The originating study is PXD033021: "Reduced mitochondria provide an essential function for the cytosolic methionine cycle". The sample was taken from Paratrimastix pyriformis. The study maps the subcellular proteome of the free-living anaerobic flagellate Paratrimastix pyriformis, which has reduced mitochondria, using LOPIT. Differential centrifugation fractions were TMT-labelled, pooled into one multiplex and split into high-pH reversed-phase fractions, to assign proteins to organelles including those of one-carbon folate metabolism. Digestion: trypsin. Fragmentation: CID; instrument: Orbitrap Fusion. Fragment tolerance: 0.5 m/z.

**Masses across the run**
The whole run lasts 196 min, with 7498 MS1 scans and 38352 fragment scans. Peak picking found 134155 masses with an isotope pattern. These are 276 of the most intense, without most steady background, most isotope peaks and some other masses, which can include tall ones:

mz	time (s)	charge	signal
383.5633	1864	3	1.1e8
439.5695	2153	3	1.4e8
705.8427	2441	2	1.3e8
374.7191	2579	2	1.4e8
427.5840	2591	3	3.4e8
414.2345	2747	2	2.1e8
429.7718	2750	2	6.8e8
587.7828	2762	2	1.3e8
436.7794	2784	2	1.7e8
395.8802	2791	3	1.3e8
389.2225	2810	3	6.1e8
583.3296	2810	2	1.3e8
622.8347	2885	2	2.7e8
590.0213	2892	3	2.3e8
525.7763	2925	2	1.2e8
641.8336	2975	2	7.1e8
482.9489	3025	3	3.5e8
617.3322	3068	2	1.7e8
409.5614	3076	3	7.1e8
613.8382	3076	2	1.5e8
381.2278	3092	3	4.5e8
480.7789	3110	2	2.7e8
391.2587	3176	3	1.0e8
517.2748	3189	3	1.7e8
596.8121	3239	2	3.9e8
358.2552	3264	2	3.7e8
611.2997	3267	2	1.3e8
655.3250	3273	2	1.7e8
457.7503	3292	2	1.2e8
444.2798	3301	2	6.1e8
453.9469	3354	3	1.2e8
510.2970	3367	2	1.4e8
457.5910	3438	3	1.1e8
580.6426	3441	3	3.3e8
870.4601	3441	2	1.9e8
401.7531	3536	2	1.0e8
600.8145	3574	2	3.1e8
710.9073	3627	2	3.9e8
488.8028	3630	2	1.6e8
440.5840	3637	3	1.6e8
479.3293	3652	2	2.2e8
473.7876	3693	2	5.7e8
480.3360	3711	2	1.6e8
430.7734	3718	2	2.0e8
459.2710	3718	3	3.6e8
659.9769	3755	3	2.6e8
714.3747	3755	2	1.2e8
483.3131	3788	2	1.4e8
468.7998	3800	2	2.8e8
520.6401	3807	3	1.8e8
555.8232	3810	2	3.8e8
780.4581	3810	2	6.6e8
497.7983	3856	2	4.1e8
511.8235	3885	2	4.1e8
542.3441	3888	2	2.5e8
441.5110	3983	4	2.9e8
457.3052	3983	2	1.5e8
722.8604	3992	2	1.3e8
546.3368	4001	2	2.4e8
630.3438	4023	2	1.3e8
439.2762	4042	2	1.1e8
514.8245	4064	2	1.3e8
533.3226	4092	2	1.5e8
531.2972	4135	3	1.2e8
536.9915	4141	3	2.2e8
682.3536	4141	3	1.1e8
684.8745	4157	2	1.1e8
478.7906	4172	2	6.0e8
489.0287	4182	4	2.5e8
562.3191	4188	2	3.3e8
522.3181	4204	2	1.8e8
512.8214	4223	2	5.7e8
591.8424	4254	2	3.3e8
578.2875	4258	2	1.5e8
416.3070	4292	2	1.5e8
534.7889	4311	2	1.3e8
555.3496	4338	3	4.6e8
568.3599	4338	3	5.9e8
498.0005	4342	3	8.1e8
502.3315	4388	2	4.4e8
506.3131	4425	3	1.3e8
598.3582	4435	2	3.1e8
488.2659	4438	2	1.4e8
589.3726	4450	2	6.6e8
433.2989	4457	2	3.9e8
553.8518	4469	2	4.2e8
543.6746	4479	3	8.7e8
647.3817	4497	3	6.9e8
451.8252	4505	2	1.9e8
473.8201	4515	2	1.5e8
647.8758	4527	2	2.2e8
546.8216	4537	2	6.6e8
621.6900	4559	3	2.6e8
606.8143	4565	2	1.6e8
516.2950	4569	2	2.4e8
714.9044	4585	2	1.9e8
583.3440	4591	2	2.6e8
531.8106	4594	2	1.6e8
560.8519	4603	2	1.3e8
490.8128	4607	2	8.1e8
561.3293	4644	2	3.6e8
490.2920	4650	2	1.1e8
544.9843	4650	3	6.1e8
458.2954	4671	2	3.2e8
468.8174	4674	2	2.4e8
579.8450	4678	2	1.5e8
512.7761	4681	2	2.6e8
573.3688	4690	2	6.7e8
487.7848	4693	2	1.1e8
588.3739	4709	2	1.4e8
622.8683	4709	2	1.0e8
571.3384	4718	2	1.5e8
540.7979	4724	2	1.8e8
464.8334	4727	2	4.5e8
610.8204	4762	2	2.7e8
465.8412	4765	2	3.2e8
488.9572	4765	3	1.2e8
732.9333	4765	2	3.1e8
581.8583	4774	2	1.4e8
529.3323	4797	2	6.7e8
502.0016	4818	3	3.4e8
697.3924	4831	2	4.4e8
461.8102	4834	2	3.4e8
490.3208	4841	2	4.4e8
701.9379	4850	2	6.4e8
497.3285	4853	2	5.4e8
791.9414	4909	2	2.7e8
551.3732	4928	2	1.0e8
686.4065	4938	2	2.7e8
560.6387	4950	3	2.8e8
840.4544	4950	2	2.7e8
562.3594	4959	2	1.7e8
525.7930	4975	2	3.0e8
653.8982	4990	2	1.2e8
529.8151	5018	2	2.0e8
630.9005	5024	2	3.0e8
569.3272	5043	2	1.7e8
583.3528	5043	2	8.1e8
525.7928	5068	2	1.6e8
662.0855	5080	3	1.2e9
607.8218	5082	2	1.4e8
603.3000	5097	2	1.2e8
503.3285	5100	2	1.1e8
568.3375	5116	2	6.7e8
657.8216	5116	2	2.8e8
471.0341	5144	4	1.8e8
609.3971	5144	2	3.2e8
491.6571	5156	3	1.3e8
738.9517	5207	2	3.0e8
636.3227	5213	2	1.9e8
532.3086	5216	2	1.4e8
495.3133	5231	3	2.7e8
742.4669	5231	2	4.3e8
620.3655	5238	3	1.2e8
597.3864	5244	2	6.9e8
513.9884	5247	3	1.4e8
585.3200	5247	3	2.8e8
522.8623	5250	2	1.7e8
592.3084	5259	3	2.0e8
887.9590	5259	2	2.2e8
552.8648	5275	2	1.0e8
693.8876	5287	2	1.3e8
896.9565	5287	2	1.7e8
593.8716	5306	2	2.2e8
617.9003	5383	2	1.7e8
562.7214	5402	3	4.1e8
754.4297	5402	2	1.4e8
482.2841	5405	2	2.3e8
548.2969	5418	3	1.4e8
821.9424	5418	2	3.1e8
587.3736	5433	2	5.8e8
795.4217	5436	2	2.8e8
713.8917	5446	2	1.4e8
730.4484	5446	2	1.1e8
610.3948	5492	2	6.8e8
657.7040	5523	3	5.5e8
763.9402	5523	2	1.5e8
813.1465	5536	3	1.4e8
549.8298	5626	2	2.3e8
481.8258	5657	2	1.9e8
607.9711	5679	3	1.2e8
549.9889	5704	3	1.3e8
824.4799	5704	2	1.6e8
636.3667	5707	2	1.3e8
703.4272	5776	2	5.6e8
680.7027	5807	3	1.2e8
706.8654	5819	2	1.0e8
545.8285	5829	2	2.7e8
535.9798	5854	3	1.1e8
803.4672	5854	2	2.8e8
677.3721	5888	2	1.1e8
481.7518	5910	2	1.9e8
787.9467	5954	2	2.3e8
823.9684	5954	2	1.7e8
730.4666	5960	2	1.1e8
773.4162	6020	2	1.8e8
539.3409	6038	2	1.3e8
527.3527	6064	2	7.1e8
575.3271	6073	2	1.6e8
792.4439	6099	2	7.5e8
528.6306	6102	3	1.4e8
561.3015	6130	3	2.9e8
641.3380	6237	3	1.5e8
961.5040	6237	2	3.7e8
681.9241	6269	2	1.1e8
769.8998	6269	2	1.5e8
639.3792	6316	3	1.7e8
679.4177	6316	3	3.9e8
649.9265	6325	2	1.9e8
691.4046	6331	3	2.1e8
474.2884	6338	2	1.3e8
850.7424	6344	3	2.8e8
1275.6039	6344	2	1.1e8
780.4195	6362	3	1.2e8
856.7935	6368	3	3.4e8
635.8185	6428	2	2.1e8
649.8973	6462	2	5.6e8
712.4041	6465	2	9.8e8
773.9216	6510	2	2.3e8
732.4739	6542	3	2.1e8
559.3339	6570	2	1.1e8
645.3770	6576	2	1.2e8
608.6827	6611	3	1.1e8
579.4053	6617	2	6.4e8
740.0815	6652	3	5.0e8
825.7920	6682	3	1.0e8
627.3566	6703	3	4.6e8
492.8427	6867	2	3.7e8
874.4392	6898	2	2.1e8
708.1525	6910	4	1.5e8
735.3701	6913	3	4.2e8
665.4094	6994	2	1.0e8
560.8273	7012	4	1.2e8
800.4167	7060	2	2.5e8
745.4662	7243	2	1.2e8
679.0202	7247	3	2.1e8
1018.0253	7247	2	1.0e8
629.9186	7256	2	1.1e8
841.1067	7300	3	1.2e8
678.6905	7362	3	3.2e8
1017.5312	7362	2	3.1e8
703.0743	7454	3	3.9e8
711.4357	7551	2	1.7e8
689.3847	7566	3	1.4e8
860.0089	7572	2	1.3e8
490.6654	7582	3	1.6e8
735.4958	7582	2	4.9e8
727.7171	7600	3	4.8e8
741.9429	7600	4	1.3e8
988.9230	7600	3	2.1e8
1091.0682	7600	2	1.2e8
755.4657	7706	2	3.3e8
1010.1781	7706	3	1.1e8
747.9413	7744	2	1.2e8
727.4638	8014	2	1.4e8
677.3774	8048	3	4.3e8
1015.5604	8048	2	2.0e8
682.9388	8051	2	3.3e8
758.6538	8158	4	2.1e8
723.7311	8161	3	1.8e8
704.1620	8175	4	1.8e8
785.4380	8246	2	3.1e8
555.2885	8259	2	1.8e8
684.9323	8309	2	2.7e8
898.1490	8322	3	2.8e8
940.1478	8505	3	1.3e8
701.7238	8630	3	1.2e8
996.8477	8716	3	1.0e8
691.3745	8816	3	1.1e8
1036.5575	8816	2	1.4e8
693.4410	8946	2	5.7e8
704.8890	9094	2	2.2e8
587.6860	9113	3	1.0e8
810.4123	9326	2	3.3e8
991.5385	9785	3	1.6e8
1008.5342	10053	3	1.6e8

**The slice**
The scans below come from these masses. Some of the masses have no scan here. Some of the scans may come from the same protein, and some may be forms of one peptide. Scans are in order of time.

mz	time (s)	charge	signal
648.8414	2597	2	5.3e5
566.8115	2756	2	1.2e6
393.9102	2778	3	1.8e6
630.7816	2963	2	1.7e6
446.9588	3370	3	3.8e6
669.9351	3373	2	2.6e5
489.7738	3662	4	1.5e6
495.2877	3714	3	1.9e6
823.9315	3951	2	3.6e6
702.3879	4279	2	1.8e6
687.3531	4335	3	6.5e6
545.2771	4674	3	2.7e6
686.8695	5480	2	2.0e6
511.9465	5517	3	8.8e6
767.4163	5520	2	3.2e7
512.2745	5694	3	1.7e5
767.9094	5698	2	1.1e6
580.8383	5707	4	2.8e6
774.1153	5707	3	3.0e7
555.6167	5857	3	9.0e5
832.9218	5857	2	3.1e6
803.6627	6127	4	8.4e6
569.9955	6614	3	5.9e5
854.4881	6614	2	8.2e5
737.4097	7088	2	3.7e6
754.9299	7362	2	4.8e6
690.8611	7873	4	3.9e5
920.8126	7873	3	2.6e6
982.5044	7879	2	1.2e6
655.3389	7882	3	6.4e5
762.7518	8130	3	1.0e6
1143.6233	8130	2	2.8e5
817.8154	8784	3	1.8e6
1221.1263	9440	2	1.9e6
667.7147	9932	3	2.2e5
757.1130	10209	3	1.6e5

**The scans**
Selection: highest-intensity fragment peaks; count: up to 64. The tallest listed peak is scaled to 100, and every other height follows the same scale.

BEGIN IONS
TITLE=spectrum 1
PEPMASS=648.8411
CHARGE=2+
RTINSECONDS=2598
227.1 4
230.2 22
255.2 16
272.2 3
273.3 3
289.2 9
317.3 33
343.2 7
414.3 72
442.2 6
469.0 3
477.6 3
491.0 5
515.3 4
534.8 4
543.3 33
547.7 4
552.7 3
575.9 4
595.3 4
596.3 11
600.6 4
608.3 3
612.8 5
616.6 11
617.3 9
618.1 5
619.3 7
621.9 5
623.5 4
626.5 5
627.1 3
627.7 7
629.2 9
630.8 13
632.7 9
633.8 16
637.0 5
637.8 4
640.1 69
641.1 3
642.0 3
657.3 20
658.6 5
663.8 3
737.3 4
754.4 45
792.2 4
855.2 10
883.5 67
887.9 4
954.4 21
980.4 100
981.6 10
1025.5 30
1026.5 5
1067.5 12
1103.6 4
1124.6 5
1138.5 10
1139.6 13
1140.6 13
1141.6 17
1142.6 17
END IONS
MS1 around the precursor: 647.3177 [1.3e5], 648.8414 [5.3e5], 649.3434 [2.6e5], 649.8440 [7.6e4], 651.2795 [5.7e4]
Fragment ions: 272.2 = y2 +PR | 343.2 = y3 +A | 754.4 = y7 | 883.5 = y8 +E | 980.4 = y9 +P | 491.0 = y9²⁺ | 317.3 = b1 +(tmt)-S | 657.3 = b4 +PEN | 954.4 = b7 +PEA | 1025.5 = b8 +A | 255.2 = y2-NH3 | 623.5 = y6-NH3 | 289.2 = a1 | 515.3 = a3 | 414.3 = y4 or b2 | 543.3 = y5 or b3 | 640.1 = parent-H2O²⁺ | 981.6 = y9 iso1 | 1026.5 = b8 iso1
Possible peptides:
1. (tmt)-SPENPEAAPR | 99%

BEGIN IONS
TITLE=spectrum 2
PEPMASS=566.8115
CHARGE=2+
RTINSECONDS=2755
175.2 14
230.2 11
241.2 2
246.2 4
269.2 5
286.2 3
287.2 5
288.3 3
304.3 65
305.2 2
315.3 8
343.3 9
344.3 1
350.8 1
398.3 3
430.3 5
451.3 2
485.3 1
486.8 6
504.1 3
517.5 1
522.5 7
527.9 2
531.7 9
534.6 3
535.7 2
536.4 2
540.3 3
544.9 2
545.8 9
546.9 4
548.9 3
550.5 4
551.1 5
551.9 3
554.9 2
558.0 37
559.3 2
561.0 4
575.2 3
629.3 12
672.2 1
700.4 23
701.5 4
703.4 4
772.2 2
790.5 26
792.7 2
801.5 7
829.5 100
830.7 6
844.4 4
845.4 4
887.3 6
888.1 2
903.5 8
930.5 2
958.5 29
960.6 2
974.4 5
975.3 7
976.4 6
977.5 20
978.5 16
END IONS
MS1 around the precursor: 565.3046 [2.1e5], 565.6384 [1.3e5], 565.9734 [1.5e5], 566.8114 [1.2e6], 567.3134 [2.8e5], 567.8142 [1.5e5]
Fragment ions: 175.2 = y1 +R | 304.3 = y2 +E | 504.1 = y4 +AE | 575.2 = y5 +A | 703.4 = y6 +Q | 790.5 = y7 +S | 343.3 = b1 +(tmt)-L | 430.3 = b2 +S | 629.3 = b4 +QA | 700.4 = b5 +A | 829.5 = b6 +E | 958.5 = b7 +E | 286.2 = y2-H2O | 287.2 = y2-NH3 | 540.3 = b3-H2O | 315.3 = a1 | 801.5 = a6 | 930.5 = a7 | 558.0 = parent-H2O²⁺ | 701.5 = b5 iso1
Possible peptides:
1. (tmt)-LSQAAEER | 99%

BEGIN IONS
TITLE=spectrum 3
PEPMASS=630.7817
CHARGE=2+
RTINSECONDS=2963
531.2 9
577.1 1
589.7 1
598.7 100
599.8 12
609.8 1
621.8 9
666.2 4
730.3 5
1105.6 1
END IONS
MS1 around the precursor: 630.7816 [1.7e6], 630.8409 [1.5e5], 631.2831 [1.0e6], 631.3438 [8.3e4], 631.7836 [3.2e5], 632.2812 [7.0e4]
Fragment ions: 730.3 = y5 | 531.2 = b3 +(tmt)-EGD | 621.8 = parent-H2O²⁺
Possible peptides:
1. (tmt)-EGDM(ox)FTC(cam)R | 60%

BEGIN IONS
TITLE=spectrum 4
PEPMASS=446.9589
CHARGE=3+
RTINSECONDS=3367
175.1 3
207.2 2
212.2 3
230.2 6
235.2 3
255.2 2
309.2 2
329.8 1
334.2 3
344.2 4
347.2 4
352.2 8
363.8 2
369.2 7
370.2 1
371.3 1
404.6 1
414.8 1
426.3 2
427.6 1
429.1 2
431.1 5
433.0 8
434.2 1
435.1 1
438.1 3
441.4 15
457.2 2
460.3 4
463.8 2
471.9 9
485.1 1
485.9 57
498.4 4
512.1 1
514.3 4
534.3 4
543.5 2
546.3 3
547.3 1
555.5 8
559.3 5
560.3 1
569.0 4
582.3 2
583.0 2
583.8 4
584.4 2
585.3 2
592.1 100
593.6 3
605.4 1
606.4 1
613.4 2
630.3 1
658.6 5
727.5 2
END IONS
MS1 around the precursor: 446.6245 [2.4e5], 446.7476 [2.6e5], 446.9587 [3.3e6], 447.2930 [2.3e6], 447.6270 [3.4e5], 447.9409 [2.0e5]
Fragment ions: 175.1 = y1 +R | 369.2 = y3 +PP | 363.8 = y4²⁺ +K(tmt) | 498.4 = y7²⁺ +LGV | 344.2 = b1 +(tmt)-N | 514.3 = b3 +LG | 613.4 = b4 +V | 485.9 = b5²⁺ +K(tmt) | 583.0 = b7²⁺ +PP | 352.2 = y3-NH3 | 441.4 = parent-H2O³⁺ | 370.2 = y3 iso1
Possible peptides:
1. (tmt)-NLGVK(tmt)PPR | 99%

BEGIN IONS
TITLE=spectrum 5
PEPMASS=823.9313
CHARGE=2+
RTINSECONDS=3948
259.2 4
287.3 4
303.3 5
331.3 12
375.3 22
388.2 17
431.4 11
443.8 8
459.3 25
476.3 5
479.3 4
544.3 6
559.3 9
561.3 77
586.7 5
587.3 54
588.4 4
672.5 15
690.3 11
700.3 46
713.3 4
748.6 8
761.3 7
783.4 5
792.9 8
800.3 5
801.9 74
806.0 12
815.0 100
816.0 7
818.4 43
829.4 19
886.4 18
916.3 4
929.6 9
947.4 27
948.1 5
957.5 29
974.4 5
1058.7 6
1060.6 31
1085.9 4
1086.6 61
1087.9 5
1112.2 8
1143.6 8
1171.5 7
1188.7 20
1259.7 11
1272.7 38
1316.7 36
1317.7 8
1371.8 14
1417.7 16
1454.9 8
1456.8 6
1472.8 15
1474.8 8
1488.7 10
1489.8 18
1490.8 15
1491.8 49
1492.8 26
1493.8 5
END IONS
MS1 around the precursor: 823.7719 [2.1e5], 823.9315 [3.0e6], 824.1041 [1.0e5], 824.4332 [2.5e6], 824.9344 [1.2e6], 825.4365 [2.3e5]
Fragment ions: 375.3 = y3 +VTR | 561.3 = y5 +GE | 690.3 = y6 +E | 761.3 = y7 +A | 818.4 = y8 +G | 947.4 = y9 +E | 1060.6 = y10 +L | 1188.7 = y11 +Q | 1259.7 = y12 +A | 1316.7 = y13 +G | 331.3 = b1 +(tmt)-T | 388.2 = b2 +G | 459.3 = b3 +A | 587.3 = b4 +Q | 700.3 = b5 +L | 829.4 = b6 +E | 886.4 = b7 +G | 957.5 = b8 +A | 1086.6 = b9 +E | 1143.6 = b10 +G | 1272.7 = b11 +E | 1371.8 = b12 +V | 1472.8 = b13 +T | 259.2 = y2-NH3 | 544.3 = y5-NH3 | 800.3 = y8-H2O | 1171.5 = y11-NH3 | 303.3 = a1 | 431.4 = a3 | 559.3 = a4 | 672.5 = a5 | 929.6 = a8 | 815.0 = parent-H2O²⁺ | 588.4 = b4 iso1 | 1317.7 = y13 iso1
Possible peptides:
1. (tmt)-TGAQLEGAEGEVTR | 99%

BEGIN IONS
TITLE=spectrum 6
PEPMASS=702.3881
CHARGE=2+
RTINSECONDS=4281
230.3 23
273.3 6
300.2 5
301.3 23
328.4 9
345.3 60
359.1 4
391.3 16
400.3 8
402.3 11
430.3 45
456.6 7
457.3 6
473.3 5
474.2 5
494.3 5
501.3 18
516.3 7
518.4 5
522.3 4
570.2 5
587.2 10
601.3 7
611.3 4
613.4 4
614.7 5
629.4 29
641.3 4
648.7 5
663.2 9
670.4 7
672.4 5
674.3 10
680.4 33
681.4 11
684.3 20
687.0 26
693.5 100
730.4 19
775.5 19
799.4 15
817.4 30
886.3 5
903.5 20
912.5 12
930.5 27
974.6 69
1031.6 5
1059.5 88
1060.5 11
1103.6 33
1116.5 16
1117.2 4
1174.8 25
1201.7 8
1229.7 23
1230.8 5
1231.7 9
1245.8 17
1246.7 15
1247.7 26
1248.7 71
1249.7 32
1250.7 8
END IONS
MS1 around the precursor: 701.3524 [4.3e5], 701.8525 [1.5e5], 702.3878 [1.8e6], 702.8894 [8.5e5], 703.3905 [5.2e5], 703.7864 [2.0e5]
Fragment ions: 345.3 = y3 +GLR | 587.2 = y5 +LE | 674.3 = y6 +S | 775.5 = y7 +T | 903.5 = y8 +Q | 974.6 = y9 +A | 1103.6 = y10 +E | 301.3 = b1 +(tmt)-A | 430.3 = b2 +E | 501.3 = b3 +A | 629.4 = b4 +Q | 730.4 = b5 +T | 817.4 = b6 +S | 930.5 = b7 +L | 1059.5 = b8 +E | 1116.5 = b9 +G | 1229.7 = b10 +L | 457.3 = y4-NH3 | 611.3 = b4-H2O | 799.4 = b6-H2O | 912.5 = b7-H2O | 273.3 = a1 | 402.3 = a2 | 473.3 = a3 | 1031.6 = a8 | 1201.7 = a10 | 693.5 = parent-H2O²⁺ | 1060.5 = b8 iso1 | 1230.8 = b10 iso1
Possible peptides:
1. (tmt)-AEAQTSLEGLR | 99%

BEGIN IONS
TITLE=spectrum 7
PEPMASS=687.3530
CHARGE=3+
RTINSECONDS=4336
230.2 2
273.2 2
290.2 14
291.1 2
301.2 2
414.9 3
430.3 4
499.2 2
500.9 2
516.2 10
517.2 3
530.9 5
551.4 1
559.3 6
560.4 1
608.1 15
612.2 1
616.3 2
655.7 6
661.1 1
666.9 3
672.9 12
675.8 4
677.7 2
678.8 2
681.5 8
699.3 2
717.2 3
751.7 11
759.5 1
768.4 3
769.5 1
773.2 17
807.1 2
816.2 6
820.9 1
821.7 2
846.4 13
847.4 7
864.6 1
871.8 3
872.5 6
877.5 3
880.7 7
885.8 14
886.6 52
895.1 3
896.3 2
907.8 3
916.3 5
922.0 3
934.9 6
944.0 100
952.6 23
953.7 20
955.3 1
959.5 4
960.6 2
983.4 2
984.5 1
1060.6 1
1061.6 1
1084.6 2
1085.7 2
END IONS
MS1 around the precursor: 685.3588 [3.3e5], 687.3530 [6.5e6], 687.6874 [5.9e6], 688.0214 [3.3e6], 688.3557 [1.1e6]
Fragment ions: 290.2 = y2 +DR | 516.2 = y4 +PE | 608.1 = y10²⁺ | 751.7 = y13²⁺ +GTE | 816.2 = y14²⁺ +E | 880.7 = y15²⁺ +E | 430.3 = b2 +(tmt)-AE | 559.3 = b3 +E | 717.2 = b5 +GT | 846.4 = b6 +E | 959.5 = b7 +L | 1060.6 = b8 +T | 530.9 = b8²⁺ | 773.2 = b12²⁺ | 821.7 = b13²⁺ +P | 885.8 = b14²⁺ +E | 768.4 = y6-NH3 | 983.4 = y8-NH3 | 273.2 = a1 | 681.5 = parent-H2O³⁺ | 517.2 = y4 iso1 | 560.4 = b3 iso1 | 769.5 = y6-NH3 iso1 | 847.4 = b6 iso1 | 960.6 = b7 iso1 | 984.5 = y8-NH3 iso1
Possible peptides:
1. (tmt)-AEEGTELTSQLRPEDR | 99%

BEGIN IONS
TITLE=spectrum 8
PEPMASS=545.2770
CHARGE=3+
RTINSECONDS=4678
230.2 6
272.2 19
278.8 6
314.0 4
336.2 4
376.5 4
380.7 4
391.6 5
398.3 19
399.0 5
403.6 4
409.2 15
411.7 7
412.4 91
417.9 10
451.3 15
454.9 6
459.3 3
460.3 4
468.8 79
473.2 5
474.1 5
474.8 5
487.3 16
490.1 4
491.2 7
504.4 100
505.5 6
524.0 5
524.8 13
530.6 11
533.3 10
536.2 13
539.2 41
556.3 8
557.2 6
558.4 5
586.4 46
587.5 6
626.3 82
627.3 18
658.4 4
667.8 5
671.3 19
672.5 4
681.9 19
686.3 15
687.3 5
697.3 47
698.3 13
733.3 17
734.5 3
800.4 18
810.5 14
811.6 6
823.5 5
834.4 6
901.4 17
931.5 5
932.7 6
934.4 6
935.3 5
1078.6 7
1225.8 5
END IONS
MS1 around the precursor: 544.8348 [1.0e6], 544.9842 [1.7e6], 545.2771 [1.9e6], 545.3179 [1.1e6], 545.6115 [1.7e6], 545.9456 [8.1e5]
Fragment ions: 272.2 = y2 +PR | 409.2 = y3 +H | 556.3 = y4 +F | 278.8 = y4²⁺ | 671.3 = y5 +D | 336.2 = y5²⁺ | 800.4 = y6 +E | 901.4 = y7 +T | 451.3 = y7²⁺ | 524.8 = y8²⁺ +F | 487.3 = b2 +(tmt)-EQ | 586.4 = b3 +V | 733.3 = b4 +F | 834.4 = b5 +T | 417.9 = b5²⁺ | 1078.6 = b7 +ED | 681.9 = b9²⁺ +FH | 459.3 = a2 | 587.5 = b3 iso1 | 672.5 = y5 iso1 | 734.5 = b4 iso1
Possible peptides:
1. (tmt)-EQVFTEDFHPR | 99%

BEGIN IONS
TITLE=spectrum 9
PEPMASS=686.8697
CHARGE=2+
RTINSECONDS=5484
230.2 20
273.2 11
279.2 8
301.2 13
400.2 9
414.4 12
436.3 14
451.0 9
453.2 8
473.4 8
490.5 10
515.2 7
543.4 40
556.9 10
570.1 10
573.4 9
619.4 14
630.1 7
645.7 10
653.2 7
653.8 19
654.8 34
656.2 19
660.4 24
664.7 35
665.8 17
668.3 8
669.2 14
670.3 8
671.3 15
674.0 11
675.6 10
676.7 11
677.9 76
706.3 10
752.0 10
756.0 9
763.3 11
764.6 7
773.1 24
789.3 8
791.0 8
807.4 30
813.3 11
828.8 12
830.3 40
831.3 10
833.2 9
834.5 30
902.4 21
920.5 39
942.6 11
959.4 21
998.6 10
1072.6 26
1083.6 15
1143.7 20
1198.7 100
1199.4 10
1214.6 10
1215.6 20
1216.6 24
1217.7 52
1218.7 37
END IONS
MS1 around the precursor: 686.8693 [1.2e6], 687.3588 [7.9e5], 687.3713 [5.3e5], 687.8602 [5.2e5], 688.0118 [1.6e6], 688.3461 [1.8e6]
Fragment ions: 453.2 = y3 +YDR | 830.3 = y6 +YTI | 959.4 = y7 +E | 1072.6 = y8 +L | 301.2 = b1 +(tmt)-A | 414.4 = b2 +L | 543.4 = b3 +E | 706.3 = b4 +Y | 807.4 = b5 +T | 920.5 = b6 +I | 1083.6 = b7 +Y | 1198.7 = b8 +D | 436.3 = y3-NH3 | 813.3 = y6-NH3 | 789.3 = b5-H2O | 273.2 = a1 | 515.2 = a3 | 677.9 = parent-H2O²⁺ | 831.3 = y6 iso1
Possible peptides:
1. (tmt)-ALEYTIYDR | 99%

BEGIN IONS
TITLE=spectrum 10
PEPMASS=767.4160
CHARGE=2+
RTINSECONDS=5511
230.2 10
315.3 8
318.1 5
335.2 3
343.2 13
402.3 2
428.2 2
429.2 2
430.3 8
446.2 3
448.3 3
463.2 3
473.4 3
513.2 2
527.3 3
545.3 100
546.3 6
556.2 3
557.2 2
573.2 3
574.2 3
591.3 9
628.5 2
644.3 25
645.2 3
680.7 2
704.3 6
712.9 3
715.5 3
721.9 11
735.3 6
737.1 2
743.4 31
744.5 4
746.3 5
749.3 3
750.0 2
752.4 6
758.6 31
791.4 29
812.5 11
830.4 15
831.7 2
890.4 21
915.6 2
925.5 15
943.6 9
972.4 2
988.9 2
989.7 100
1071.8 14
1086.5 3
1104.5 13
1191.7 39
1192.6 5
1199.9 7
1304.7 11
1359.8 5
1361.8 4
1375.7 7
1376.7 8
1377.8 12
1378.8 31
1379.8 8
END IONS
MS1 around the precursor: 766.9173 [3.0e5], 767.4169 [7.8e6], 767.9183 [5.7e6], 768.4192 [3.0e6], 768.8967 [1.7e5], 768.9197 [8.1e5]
Fragment ions: 335.2 = y2 +C(cam)R | 463.2 = y3 +Q | 591.3 = y4 +Q | 704.3 = y5 +I | 791.4 = y6 +S | 890.4 = y7 +V | 989.7 = y8 +V | 1104.5 = y9 +D | 1191.7 = y10 +S | 343.2 = b1 +(tmt)-L | 430.3 = b2 +S | 545.3 = b3 +D | 644.3 = b4 +V | 743.4 = b5 +V | 830.4 = b6 +S | 943.6 = b7 +I | 1071.8 = b8 +Q | 1359.8 = b10 +QC(cam) | 318.1 = y2-NH3 | 446.2 = y3-NH3 | 573.2 = y4-H2O | 574.2 = y4-NH3 | 1086.5 = y9-H2O | 527.3 = b3-H2O | 812.5 = b6-H2O | 925.5 = b7-H2O | 315.3 = a1 | 402.3 = a2 | 715.5 = a5 | 915.6 = a7 | 758.6 = parent-H2O²⁺ | 546.3 = b3 iso1 | 645.2 = b4 iso1 | 744.5 = b5 iso1 | 1192.6 = y10 iso1
Possible peptides:
1. (tmt)-LSDVVSIQQC(cam)R | 99%

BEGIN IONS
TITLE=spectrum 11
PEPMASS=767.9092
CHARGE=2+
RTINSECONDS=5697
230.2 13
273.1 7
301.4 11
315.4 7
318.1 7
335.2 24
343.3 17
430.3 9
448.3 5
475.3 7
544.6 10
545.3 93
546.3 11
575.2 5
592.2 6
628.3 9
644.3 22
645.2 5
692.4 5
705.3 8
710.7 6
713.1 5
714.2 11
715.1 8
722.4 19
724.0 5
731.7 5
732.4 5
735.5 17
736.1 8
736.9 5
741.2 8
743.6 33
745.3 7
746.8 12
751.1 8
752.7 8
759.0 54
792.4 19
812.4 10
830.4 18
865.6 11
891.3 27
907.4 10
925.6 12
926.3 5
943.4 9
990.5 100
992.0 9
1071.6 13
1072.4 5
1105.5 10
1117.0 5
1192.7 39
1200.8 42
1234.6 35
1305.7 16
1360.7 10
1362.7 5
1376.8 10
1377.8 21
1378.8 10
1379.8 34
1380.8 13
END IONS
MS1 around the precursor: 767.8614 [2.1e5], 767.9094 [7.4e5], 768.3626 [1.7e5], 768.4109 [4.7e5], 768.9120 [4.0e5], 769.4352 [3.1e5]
Against scan 10, this peptide measures about 0.99 Da heavier. Shared peaks include scan 10's b2, b3, b4, b5, b6, b7, b8 and y2.
Fragment ions: 335.2 = y2 +C(cam)R | 592.2 = y4 +QQ(deam) | 705.3 = y5 +I | 792.4 = y6 +S | 891.3 = y7 +V | 990.5 = y8 +V | 1105.5 = y9 +D | 1192.7 = y10 +S | 343.3 = b1 +(tmt)-L | 430.3 = b2 +S | 545.3 = b3 +D | 644.3 = b4 +V | 743.6 = b5 +V | 830.4 = b6 +S | 943.4 = b7 +I | 1071.6 = b8 +Q | 1200.8 = b9 +Q(deam) | 1360.7 = b10 +C(cam) | 318.1 = y2-NH3 | 575.2 = y4-NH3 | 812.4 = b6-H2O | 925.6 = b7-H2O | 315.4 = a1 | 759.0 = parent-H2O²⁺ | 546.3 = b3 iso1 | 645.2 = b4 iso1
Possible peptides:
1. (tmt)-LSDVVSIQQ(deam)C(cam)R | 95%
2. (tmt)-LSDVVSIQ(deam)QC(cam)R | 5%
The doubt is over which residue is modified.

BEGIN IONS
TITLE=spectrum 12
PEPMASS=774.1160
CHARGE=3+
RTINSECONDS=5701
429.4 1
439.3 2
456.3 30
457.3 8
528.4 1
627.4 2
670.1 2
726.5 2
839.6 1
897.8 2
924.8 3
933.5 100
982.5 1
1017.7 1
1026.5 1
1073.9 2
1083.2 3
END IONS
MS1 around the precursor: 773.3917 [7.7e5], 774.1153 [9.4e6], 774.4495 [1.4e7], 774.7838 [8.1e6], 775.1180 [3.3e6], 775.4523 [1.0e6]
Fragment ions: 456.3 = y4 | 528.4 = b3 +(tmt)-AQV | 627.4 = b4 +V | 726.5 = b5 +V | 839.6 = b6 +I | 933.5 = b16²⁺ | 924.8 = b16-NH3²⁺ | 457.3 = y4 iso1
Possible peptides:
1. (tmt)-AQVVVIGATNRPNSLDPALR | 90%

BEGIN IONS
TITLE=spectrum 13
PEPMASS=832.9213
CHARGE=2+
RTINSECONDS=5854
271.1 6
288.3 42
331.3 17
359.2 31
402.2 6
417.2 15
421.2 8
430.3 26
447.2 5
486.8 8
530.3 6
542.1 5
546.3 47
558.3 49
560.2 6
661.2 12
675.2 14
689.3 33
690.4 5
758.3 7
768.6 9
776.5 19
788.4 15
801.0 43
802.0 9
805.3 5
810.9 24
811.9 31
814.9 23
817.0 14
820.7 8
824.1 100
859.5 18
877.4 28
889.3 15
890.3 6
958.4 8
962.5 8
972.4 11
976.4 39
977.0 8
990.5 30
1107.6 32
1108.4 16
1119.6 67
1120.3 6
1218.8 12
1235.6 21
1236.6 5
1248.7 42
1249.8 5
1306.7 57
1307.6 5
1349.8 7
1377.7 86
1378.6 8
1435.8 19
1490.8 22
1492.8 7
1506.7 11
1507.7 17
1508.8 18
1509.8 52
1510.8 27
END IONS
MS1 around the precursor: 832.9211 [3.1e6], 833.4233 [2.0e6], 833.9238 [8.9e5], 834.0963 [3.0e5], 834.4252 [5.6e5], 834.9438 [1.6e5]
Fragment ions: 288.3 = y2 +LR | 417.2 = y3 +E | 546.3 = y4 +E | 788.4 = y6 +LE | 889.3 = y7 +T | 976.4 = y8 +S | 1107.6 = y9 +M | 1235.6 = y10 +Q | 1306.7 = y11 +A | 359.2 = b1 +(tmt)-E | 430.3 = b2 +A | 558.3 = b3 +Q | 689.3 = b4 +M | 776.5 = b5 +S | 877.4 = b6 +T | 990.5 = b7 +L | 1119.6 = b8 +E | 1248.7 = b9 +E | 1377.7 = b10 +E | 1490.8 = b11 +L | 271.1 = y2-NH3 | 958.4 = y8-H2O | 758.3 = b5-H2O | 859.5 = b6-H2O | 331.3 = a1 | 402.2 = a2 | 530.3 = a3 | 962.5 = a7 | 1349.8 = a10 | 824.1 = parent-H2O²⁺ | 690.4 = b4 iso1 | 890.3 = y7 iso1 | 1108.4 = y9 iso1 | 1236.6 = y10 iso1 | 1249.8 = b9 iso1 | 1307.6 = y11 iso1 | 1378.6 = b10 iso1
Possible peptides:
1. (tmt)-EAQMSTLEEELR | 99%

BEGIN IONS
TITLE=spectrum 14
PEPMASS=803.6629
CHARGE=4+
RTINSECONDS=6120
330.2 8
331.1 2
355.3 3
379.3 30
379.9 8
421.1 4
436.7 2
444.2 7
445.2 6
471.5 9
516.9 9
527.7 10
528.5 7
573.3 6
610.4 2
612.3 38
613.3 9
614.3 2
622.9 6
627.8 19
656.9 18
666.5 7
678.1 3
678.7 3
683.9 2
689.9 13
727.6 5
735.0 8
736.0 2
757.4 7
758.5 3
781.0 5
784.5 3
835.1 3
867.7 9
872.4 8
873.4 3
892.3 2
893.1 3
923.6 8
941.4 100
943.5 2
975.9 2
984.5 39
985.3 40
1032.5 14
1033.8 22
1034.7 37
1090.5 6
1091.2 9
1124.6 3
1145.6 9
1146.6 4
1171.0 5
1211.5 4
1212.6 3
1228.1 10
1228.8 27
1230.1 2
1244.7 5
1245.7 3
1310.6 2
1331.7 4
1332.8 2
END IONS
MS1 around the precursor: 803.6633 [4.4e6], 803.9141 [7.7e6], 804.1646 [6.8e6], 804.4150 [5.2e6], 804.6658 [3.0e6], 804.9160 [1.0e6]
Fragment ions: 757.4 = y4 | 379.3 = y4²⁺ | 735.0 = y10²⁺ | 784.5 = y11²⁺ +V | 941.4 = y14²⁺ +PDT | 627.8 = y14³⁺ | 984.5 = y15²⁺ +S | 656.9 = y15³⁺ | 1033.8 = y16²⁺ +V | 689.9 = y16³⁺ | 1090.5 = y17²⁺ +I | 867.7 = y20³⁺ +PYC(cam) | 444.2 = b2 +(tmt)-VD | 612.3 = b4 +PA | 1032.5 = b7 +PYC(cam) | 516.9 = b7²⁺ | 1145.6 = b8 +I | 1244.7 = b9 +V | 1228.1 = b20²⁺ | 613.3 = b4 iso1 | 758.5 = y4 iso1 | 1146.6 = b8 iso1 | 1245.7 = b9 iso1
Possible peptides:
1. (tmt)-VDPAPYC(cam)IVSPDTVIHC(cam)EGDPQK(tmt)R | 99%

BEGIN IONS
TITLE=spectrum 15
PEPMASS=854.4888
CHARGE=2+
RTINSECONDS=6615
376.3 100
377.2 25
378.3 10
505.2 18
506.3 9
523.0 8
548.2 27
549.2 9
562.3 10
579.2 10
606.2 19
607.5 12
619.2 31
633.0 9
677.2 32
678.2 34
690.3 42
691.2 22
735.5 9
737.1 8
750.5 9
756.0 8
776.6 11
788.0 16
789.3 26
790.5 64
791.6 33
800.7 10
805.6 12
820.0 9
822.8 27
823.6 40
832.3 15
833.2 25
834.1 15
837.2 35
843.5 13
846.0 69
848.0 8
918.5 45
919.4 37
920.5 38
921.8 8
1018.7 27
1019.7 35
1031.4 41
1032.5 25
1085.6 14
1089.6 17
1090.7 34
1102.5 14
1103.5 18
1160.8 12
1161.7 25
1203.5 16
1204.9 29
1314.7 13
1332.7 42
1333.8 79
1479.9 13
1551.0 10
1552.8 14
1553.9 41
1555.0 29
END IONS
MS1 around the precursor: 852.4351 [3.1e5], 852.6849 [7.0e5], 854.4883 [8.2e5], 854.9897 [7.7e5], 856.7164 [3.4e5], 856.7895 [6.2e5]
Fragment ions: 376.3 = y1 +K(tmt) | 548.2 = y3 +GD | 619.2 = y4 +A | 690.3 = y5 +A | 789.3 = y6 +V | 918.5 = y7 +E | 1031.4 = y8 +I | 1102.5 = y9 +A | 1203.5 = y10 +T | 505.2 = b2 +(tmt)-FQ | 606.2 = b3 +T | 677.2 = b4 +A | 790.5 = b5 +I | 1018.7 = b7 +EV | 1089.6 = b8 +A | 1332.7 = b11 +AGD | 1314.7 = b11-H2O or y11-NH3 | 549.2 = y3 iso1 | 691.2 = y5 iso1 | 791.6 = b5 iso1 | 1032.5 = y8 iso1
Possible peptides:
1. (tmt)-FQTAIEVAAGDK(tmt) | 99%

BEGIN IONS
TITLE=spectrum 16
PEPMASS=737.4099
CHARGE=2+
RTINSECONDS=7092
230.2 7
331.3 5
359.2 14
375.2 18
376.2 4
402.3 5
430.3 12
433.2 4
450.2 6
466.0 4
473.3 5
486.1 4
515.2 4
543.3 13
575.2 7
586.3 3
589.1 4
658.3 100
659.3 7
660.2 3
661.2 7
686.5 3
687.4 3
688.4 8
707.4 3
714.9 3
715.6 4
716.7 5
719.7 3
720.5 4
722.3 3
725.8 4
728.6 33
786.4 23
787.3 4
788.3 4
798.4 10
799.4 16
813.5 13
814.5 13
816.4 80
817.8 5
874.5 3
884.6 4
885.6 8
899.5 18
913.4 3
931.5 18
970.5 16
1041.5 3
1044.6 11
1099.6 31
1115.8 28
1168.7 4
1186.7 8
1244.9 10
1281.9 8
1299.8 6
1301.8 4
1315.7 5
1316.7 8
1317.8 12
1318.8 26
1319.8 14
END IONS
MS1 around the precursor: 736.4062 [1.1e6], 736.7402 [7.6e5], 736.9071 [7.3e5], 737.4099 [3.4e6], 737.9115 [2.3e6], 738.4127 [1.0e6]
Fragment ions: 375.2 = y3 +SLR | 575.2 = y5 +AE | 688.4 = y6 +L | 816.4 = y7 +Q | 931.5 = y8 +D | 1044.6 = y9 +L | 359.2 = b1 +(tmt)-E | 430.3 = b2 +A | 543.3 = b3 +L | 658.3 = b4 +D | 786.4 = b5 +Q | 899.5 = b6 +L | 970.5 = b7 +A | 1099.6 = b8 +E | 1186.7 = b9 +S | 1299.8 = b10 +L | 798.4 = y7-H2O | 799.4 = y7-NH3 | 913.4 = y8-H2O | 1168.7 = b9-H2O | 331.3 = a1 | 402.3 = a2 | 728.6 = parent-H2O²⁺ | 376.2 = y3 iso1 | 659.3 = b4 iso1 | 787.3 = b5 iso1
Possible peptides:
1. (tmt)-EALDQLAESLR | 99%

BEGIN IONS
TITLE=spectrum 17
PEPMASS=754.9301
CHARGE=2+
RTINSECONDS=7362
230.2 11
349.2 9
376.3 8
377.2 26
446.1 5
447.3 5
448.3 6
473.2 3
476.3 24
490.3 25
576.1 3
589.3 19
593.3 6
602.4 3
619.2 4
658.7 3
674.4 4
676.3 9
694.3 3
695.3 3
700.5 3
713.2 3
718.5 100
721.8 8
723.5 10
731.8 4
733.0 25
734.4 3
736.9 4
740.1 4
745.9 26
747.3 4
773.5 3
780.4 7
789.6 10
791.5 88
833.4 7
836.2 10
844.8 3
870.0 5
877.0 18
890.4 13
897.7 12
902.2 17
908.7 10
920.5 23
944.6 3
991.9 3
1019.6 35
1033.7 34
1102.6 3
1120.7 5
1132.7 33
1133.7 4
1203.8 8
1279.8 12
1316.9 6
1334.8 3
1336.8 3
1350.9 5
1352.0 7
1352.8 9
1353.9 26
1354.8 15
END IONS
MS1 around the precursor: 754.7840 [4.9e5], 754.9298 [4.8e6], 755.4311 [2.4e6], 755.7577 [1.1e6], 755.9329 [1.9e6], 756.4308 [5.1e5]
Fragment ions: 490.3 = y4 | 619.2 = y5 +E | 718.5 = y6 +V | 833.4 = y7 +D | 920.5 = y8 +S | 1033.7 = y9 +L | 1132.7 = y10 +V | 377.2 = b1 +(tmt)-F | 476.3 = b2 +V | 589.3 = b3 +L | 676.3 = b4 +S | 791.5 = b5 +D | 890.4 = b6 +V | 1019.6 = b7 +E | 1120.7 = b8 +T | 1334.8 = b10 +TL | 473.2 = y4-NH3 | 602.4 = y5-NH3 | 700.5 = y6-H2O | 773.5 = b5-H2O | 1102.6 = b8-H2O | 1203.8 = b9-H2O | 1316.9 = b10-H2O | 349.2 = a1 | 448.3 = a2 | 745.9 = parent-H2O²⁺ | 1133.7 = y10 iso1
Possible peptides:
1. (tmt)-FVLSDVETTLR | 99%

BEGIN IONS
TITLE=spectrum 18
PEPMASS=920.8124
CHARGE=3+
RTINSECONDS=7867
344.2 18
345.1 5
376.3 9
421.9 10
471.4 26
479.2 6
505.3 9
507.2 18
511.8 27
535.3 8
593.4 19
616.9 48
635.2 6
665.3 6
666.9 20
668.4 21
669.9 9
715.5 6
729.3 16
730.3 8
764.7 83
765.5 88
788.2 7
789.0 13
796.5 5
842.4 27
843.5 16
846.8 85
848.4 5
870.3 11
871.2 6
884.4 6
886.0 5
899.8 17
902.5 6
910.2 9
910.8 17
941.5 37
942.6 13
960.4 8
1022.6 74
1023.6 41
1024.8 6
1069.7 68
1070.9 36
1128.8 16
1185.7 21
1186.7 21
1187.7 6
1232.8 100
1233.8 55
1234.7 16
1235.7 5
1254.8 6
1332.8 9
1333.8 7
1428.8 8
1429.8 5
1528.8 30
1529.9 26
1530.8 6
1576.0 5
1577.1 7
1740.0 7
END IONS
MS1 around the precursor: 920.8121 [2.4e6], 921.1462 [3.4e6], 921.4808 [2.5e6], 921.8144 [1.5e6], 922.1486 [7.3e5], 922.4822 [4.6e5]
Fragment ions: 376.3 = y1 +K(tmt) | 505.3 = y2 +E | 668.4 = y3 +Y | 796.5 = y4 +Q | 1022.6 = y6 +PE | 511.8 = y6²⁺ | 1185.7 = y7 +Y | 593.4 = y7²⁺ | 1332.8 = y8 +M(ox) | 666.9 = y8²⁺ | 1528.8 = y10 +PV | 764.7 = y10²⁺ | 846.8 = y11²⁺ +Y | 910.8 = y12²⁺ +Q | 960.4 = y13²⁺ +V | 729.3 = b4 | 842.4 = b5 +L | 421.9 = b5²⁺ | 941.5 = b6 +V | 471.4 = b6²⁺ | 1069.7 = b7 +Q | 1232.8 = b8 +Y | 616.9 = b8²⁺ | 665.3 = b9²⁺ +P | 1428.8 = b10 +V | 1576.0 = b11 +M(ox) | 870.3 = b12²⁺ +Y | 1128.8 = b16²⁺ | 730.3 = b4 iso1 | 843.5 = b5 iso1 | 942.6 = b6 iso1 | 1023.6 = y6 iso1 | 1070.9 = b7 iso1 | 1233.8 = b8 iso1 | 1333.8 = y8 iso1 | 1429.8 = b10 iso1 | 1529.9 = y10 iso1
Possible peptides:
1. (tmt)-ELQELVQYPVM(ox)YPEQYEK(tmt) | 99%

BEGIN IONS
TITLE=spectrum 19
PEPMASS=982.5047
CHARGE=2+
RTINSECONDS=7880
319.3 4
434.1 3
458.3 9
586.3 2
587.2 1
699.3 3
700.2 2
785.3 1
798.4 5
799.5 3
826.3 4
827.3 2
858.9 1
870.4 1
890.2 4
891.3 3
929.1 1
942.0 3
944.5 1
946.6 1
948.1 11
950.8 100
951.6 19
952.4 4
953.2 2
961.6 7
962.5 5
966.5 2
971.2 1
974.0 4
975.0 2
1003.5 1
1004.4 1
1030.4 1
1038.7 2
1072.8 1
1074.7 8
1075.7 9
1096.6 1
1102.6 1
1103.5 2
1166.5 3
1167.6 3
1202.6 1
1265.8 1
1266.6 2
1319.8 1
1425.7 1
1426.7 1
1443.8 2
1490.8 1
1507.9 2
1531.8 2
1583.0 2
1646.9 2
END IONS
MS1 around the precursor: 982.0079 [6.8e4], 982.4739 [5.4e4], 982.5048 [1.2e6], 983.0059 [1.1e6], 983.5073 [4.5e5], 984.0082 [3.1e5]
Fragment ions: 319.3 = y3 +GSR | 434.1 = y4 +D | 890.2 = y8 | 1166.5 = y10 +YI | 458.3 = b2 +(tmt)-LD | 699.3 = b4 +QL | 798.4 = b5 +V | 961.6 = b6 +Y | 1074.7 = b7 +I | 700.2 = b4 iso1 | 799.5 = b5 iso1 | 962.5 = b6 iso1
Possible peptides:
1. (tmt)-LDQLVYIPM(ox)PDDGSR | 99%

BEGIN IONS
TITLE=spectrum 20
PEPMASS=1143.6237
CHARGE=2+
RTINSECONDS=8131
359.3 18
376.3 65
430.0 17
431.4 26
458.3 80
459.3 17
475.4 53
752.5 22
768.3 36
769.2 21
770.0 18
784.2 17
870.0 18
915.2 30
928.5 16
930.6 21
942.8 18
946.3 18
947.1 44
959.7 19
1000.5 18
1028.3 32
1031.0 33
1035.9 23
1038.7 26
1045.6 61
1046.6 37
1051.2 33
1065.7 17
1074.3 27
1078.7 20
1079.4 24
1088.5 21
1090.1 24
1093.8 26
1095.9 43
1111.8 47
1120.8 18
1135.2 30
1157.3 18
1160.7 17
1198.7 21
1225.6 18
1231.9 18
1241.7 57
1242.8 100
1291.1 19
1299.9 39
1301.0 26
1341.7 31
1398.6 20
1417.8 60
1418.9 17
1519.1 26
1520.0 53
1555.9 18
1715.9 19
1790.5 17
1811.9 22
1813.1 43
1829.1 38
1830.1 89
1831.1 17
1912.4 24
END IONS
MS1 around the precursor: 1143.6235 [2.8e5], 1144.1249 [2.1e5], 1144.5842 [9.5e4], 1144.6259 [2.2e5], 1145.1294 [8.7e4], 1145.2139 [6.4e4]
Fragment ions: 376.3 = y1 +K(tmt) | 475.4 = y2 +V | 1045.6 = y8 | 1160.7 = y9 +D | 1231.9 = y10 +A | 1417.8 = y11 +W | 1829.1 = y15 | 915.2 = y15²⁺ | 458.3 = b2 +(tmt)-EV | 768.3 = b5 +PNV | 1241.7 = b9 | 1811.9 = b15 | 928.5 = y7-H2O | 359.3 = b1 or y1-NH3 | 459.3 = b2 iso1 | 769.2 = b5 iso1 | 1046.6 = y8 iso1 | 1418.9 = y11 iso1
Possible peptides:
1. (tmt)-EVPNVTWADVGGLEDVK(tmt) | 99%

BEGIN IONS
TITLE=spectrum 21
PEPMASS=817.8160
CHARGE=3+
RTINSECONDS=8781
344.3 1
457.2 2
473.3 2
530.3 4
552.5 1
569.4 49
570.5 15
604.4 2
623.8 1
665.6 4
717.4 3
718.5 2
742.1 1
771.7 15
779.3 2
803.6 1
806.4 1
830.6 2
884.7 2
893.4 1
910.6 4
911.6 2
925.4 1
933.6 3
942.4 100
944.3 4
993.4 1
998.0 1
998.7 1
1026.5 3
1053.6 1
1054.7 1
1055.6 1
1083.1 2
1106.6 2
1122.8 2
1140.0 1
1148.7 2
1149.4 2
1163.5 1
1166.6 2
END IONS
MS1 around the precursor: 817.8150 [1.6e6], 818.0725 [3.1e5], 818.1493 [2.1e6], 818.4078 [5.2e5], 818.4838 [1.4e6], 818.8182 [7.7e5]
Fragment ions: 569.4 = y5 | 910.6 = y8 +ILD | 457.2 = b2 +(tmt)-NL | 604.4 = b3 +F | 717.4 = b4 +I | 530.3 = b8²⁺ | 665.6 = b10²⁺ +NR | 771.7 = b12²⁺ +PD | 942.4 = b15²⁺ +ILD | 570.5 = y5 iso1 | 911.6 = y8 iso1
Possible peptides:
1. (tmt)-NLFILGATNRPDILDPAILR | 99%

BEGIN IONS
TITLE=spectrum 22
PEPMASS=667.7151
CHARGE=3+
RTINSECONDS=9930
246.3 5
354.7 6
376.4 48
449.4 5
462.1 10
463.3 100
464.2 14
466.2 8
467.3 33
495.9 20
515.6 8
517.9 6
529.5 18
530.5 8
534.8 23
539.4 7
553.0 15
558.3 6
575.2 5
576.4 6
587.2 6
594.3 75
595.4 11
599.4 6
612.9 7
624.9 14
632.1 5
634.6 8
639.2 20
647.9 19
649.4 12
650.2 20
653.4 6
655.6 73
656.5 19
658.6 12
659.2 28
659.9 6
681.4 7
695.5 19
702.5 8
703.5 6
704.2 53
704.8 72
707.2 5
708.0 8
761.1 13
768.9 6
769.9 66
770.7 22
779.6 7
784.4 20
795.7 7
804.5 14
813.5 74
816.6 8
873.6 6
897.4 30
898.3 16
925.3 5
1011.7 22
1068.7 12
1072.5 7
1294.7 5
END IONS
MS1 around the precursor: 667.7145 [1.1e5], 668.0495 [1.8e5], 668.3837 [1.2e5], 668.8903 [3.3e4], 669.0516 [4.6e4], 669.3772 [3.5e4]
Fragment ions: 376.4 = y1 +K(tmt) | 463.3 = y2 +S | 594.3 = y3 +M | 467.3 = y6²⁺ +PEI | 495.9 = y7²⁺ +G | 553.0 = y8²⁺ +N | 784.4 = b4 | 897.4 = b5 +I | 1011.7 = b6 +N | 1068.7 = b7 +G | 534.8 = b7²⁺ | 1294.7 = b9 +PE | 647.9 = b9²⁺ | 704.8 = b10²⁺ +I | 769.9 = b11²⁺ +M | 576.4 = y3-H2O | 653.4 = b3-H2O | 695.5 = b10-H2O²⁺ | 761.1 = b11-H2O²⁺ | 464.2 = y2 iso1 | 595.4 = y3 iso1 | 898.3 = b5 iso1
Possible peptides:
1. (tmt)-FFFLINGPEIMSK(tmt) | 99%

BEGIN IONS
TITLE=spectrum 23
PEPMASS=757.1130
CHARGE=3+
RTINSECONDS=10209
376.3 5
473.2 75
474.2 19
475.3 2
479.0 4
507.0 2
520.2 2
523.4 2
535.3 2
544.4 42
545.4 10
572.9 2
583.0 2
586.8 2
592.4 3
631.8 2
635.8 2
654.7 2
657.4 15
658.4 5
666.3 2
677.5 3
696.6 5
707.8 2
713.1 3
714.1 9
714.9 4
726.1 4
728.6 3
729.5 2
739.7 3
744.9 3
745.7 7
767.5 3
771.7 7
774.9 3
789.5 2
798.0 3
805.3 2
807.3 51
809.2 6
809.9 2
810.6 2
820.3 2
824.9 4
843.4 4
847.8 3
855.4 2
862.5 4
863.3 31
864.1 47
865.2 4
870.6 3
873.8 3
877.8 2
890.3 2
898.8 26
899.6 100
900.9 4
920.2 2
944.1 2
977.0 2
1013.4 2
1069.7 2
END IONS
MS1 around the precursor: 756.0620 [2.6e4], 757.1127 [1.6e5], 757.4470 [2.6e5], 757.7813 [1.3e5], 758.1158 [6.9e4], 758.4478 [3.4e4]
Fragment ions: 376.3 = y1 +K(tmt) | 473.2 = y2 +P | 544.4 = y3 +A | 728.6 = y5 +AI | 843.4 = y6 +D | 1069.7 = b8 | 714.1 = b11²⁺ +DEI | 807.3 = b13²⁺ +DA | 863.3 = b14²⁺ +I | 898.8 = b15²⁺ +A | 474.2 = y2 iso1 | 545.4 = y3 iso1 | 729.5 = y5 iso1
Possible peptides:
1. (tmt)-NAPAIIFIDEIDAIAPK(tmt) | 99%

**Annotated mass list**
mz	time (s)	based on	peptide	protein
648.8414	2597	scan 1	(tmt)-SPENPEAAPR	Kinesin-like protein (A0ABQ8UR08)
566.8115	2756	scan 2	(tmt)-LSQAAEER	Structural maintenance of chromosomes protein (A0ABQ8UV10)
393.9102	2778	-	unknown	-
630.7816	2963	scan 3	(tmt)-EGDM(ox)FTC(cam)R (uncertain)	Cell division control protein 48 E (A0ABQ8UE22), if the peptide is right
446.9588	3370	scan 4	(tmt)-NLGVK(tmt)PPR	Cell division control protein 48 E (A0ABQ8UE22)
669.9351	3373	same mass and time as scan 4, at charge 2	(tmt)-NLGVK(tmt)PPR	Cell division control protein 48 E (A0ABQ8UE22)
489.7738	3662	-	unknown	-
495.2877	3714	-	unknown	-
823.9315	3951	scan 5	(tmt)-TGAQLEGAEGEVTR	Structural maintenance of chromosomes protein (A0ABQ8UV10)
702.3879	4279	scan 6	(tmt)-AEAQTSLEGLR	Structural maintenance of chromosomes protein (A0ABQ8UV10)
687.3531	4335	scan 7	(tmt)-AEEGTELTSQLRPEDR	Structural maintenance of chromosomes protein (A0ABQ8UV10)
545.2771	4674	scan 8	(tmt)-EQVFTEDFHPR	Structural maintenance of chromosomes protein (A0ABQ8UV10)
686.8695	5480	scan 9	(tmt)-ALEYTIYDR	Structural maintenance of chromosomes protein (A0ABQ8UV10)
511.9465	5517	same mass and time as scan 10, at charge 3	(tmt)-LSDVVSIQQC(cam)R	Cell division control protein 48 E (A0ABQ8UE22)
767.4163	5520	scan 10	(tmt)-LSDVVSIQQC(cam)R	Cell division control protein 48 E (A0ABQ8UE22)
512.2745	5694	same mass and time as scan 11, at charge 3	(tmt)-LSDVVSIQQ(deam)C(cam)R (site uncertain)	Cell division control protein 48 E (A0ABQ8UE22)
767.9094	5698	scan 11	(tmt)-LSDVVSIQQ(deam)C(cam)R (site uncertain)	Cell division control protein 48 E (A0ABQ8UE22)
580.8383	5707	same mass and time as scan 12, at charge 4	(tmt)-AQVVVIGATNRPNSLDPALR	Cell division control protein 48 E (A0ABQ8UE22)
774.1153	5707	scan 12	(tmt)-AQVVVIGATNRPNSLDPALR	Cell division control protein 48 E (A0ABQ8UE22)
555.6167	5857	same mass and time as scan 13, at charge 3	(tmt)-EAQMSTLEEELR	Structural maintenance of chromosomes protein (A0ABQ8UV10)
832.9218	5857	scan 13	(tmt)-EAQMSTLEEELR	Structural maintenance of chromosomes protein (A0ABQ8UV10)
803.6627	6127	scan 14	(tmt)-VDPAPYC(cam)IVSPDTVIHC(cam)EGDPQK(tmt)R	Cell division control protein 48 E (A0ABQ8UE22)
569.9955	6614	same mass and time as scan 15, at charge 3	(tmt)-FQTAIEVAAGDK(tmt)	Structural maintenance of chromosomes protein (A0ABQ8UV10)
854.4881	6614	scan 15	(tmt)-FQTAIEVAAGDK(tmt)	Structural maintenance of chromosomes protein (A0ABQ8UV10)
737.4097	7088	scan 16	(tmt)-EALDQLAESLR	Structural maintenance of chromosomes protein (A0ABQ8UV10)
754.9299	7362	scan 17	(tmt)-FVLSDVETTLR	Structural maintenance of chromosomes protein (A0ABQ8UV10)
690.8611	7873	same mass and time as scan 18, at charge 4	(tmt)-ELQELVQYPVM(ox)YPEQYEK(tmt)	Cell division control protein 48 E (A0ABQ8UE22)
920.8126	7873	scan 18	(tmt)-ELQELVQYPVM(ox)YPEQYEK(tmt)	Cell division control protein 48 E (A0ABQ8UE22)
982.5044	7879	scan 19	(tmt)-LDQLVYIPM(ox)PDDGSR	Cell division control protein 48 E (A0ABQ8UE22)
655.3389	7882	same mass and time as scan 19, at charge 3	(tmt)-LDQLVYIPM(ox)PDDGSR	Cell division control protein 48 E (A0ABQ8UE22)
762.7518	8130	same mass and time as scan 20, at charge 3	(tmt)-EVPNVTWADVGGLEDVK(tmt)	Cell division control protein 48 E (A0ABQ8UE22)
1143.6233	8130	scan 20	(tmt)-EVPNVTWADVGGLEDVK(tmt)	Cell division control protein 48 E (A0ABQ8UE22)
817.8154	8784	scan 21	(tmt)-NLFILGATNRPDILDPAILR	Cell division control protein 48 E (A0ABQ8UE22)
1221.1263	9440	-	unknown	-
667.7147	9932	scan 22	(tmt)-FFFLINGPEIMSK(tmt)	Cell division control protein 48 E (A0ABQ8UE22)
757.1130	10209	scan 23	(tmt)-NAPAIIFIDEIDAIAPK(tmt)	Cell division control protein 48 E (A0ABQ8UE22)

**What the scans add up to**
- Scans 2, 5, 6, 7, 8, 9, 13, 15, 16 and 17: 10 peptides of Structural maintenance of chromosomes protein (PAPYR_1950, A0ABQ8UV10). These scans cover residues 34-44, 65-75, 255-263, 443-454, 571-582, 715-722, 725-738, 783-793, 804-819 and 844-854 of its 1380 residues.
- Scans 4, 10, 11, 12, 14, 18, 19, 20, 21, 22 and 23: 10 peptides of Cell division control protein 48 E (PAPYR_6990, A0ABQ8UE22). These scans cover residues 165-175, 237-260, 298-305, 331-343, 362-378, 405-424, 536-552, 554-571, 682-701 and 705-719 of its 864 residues. Scan 3 may belong here too.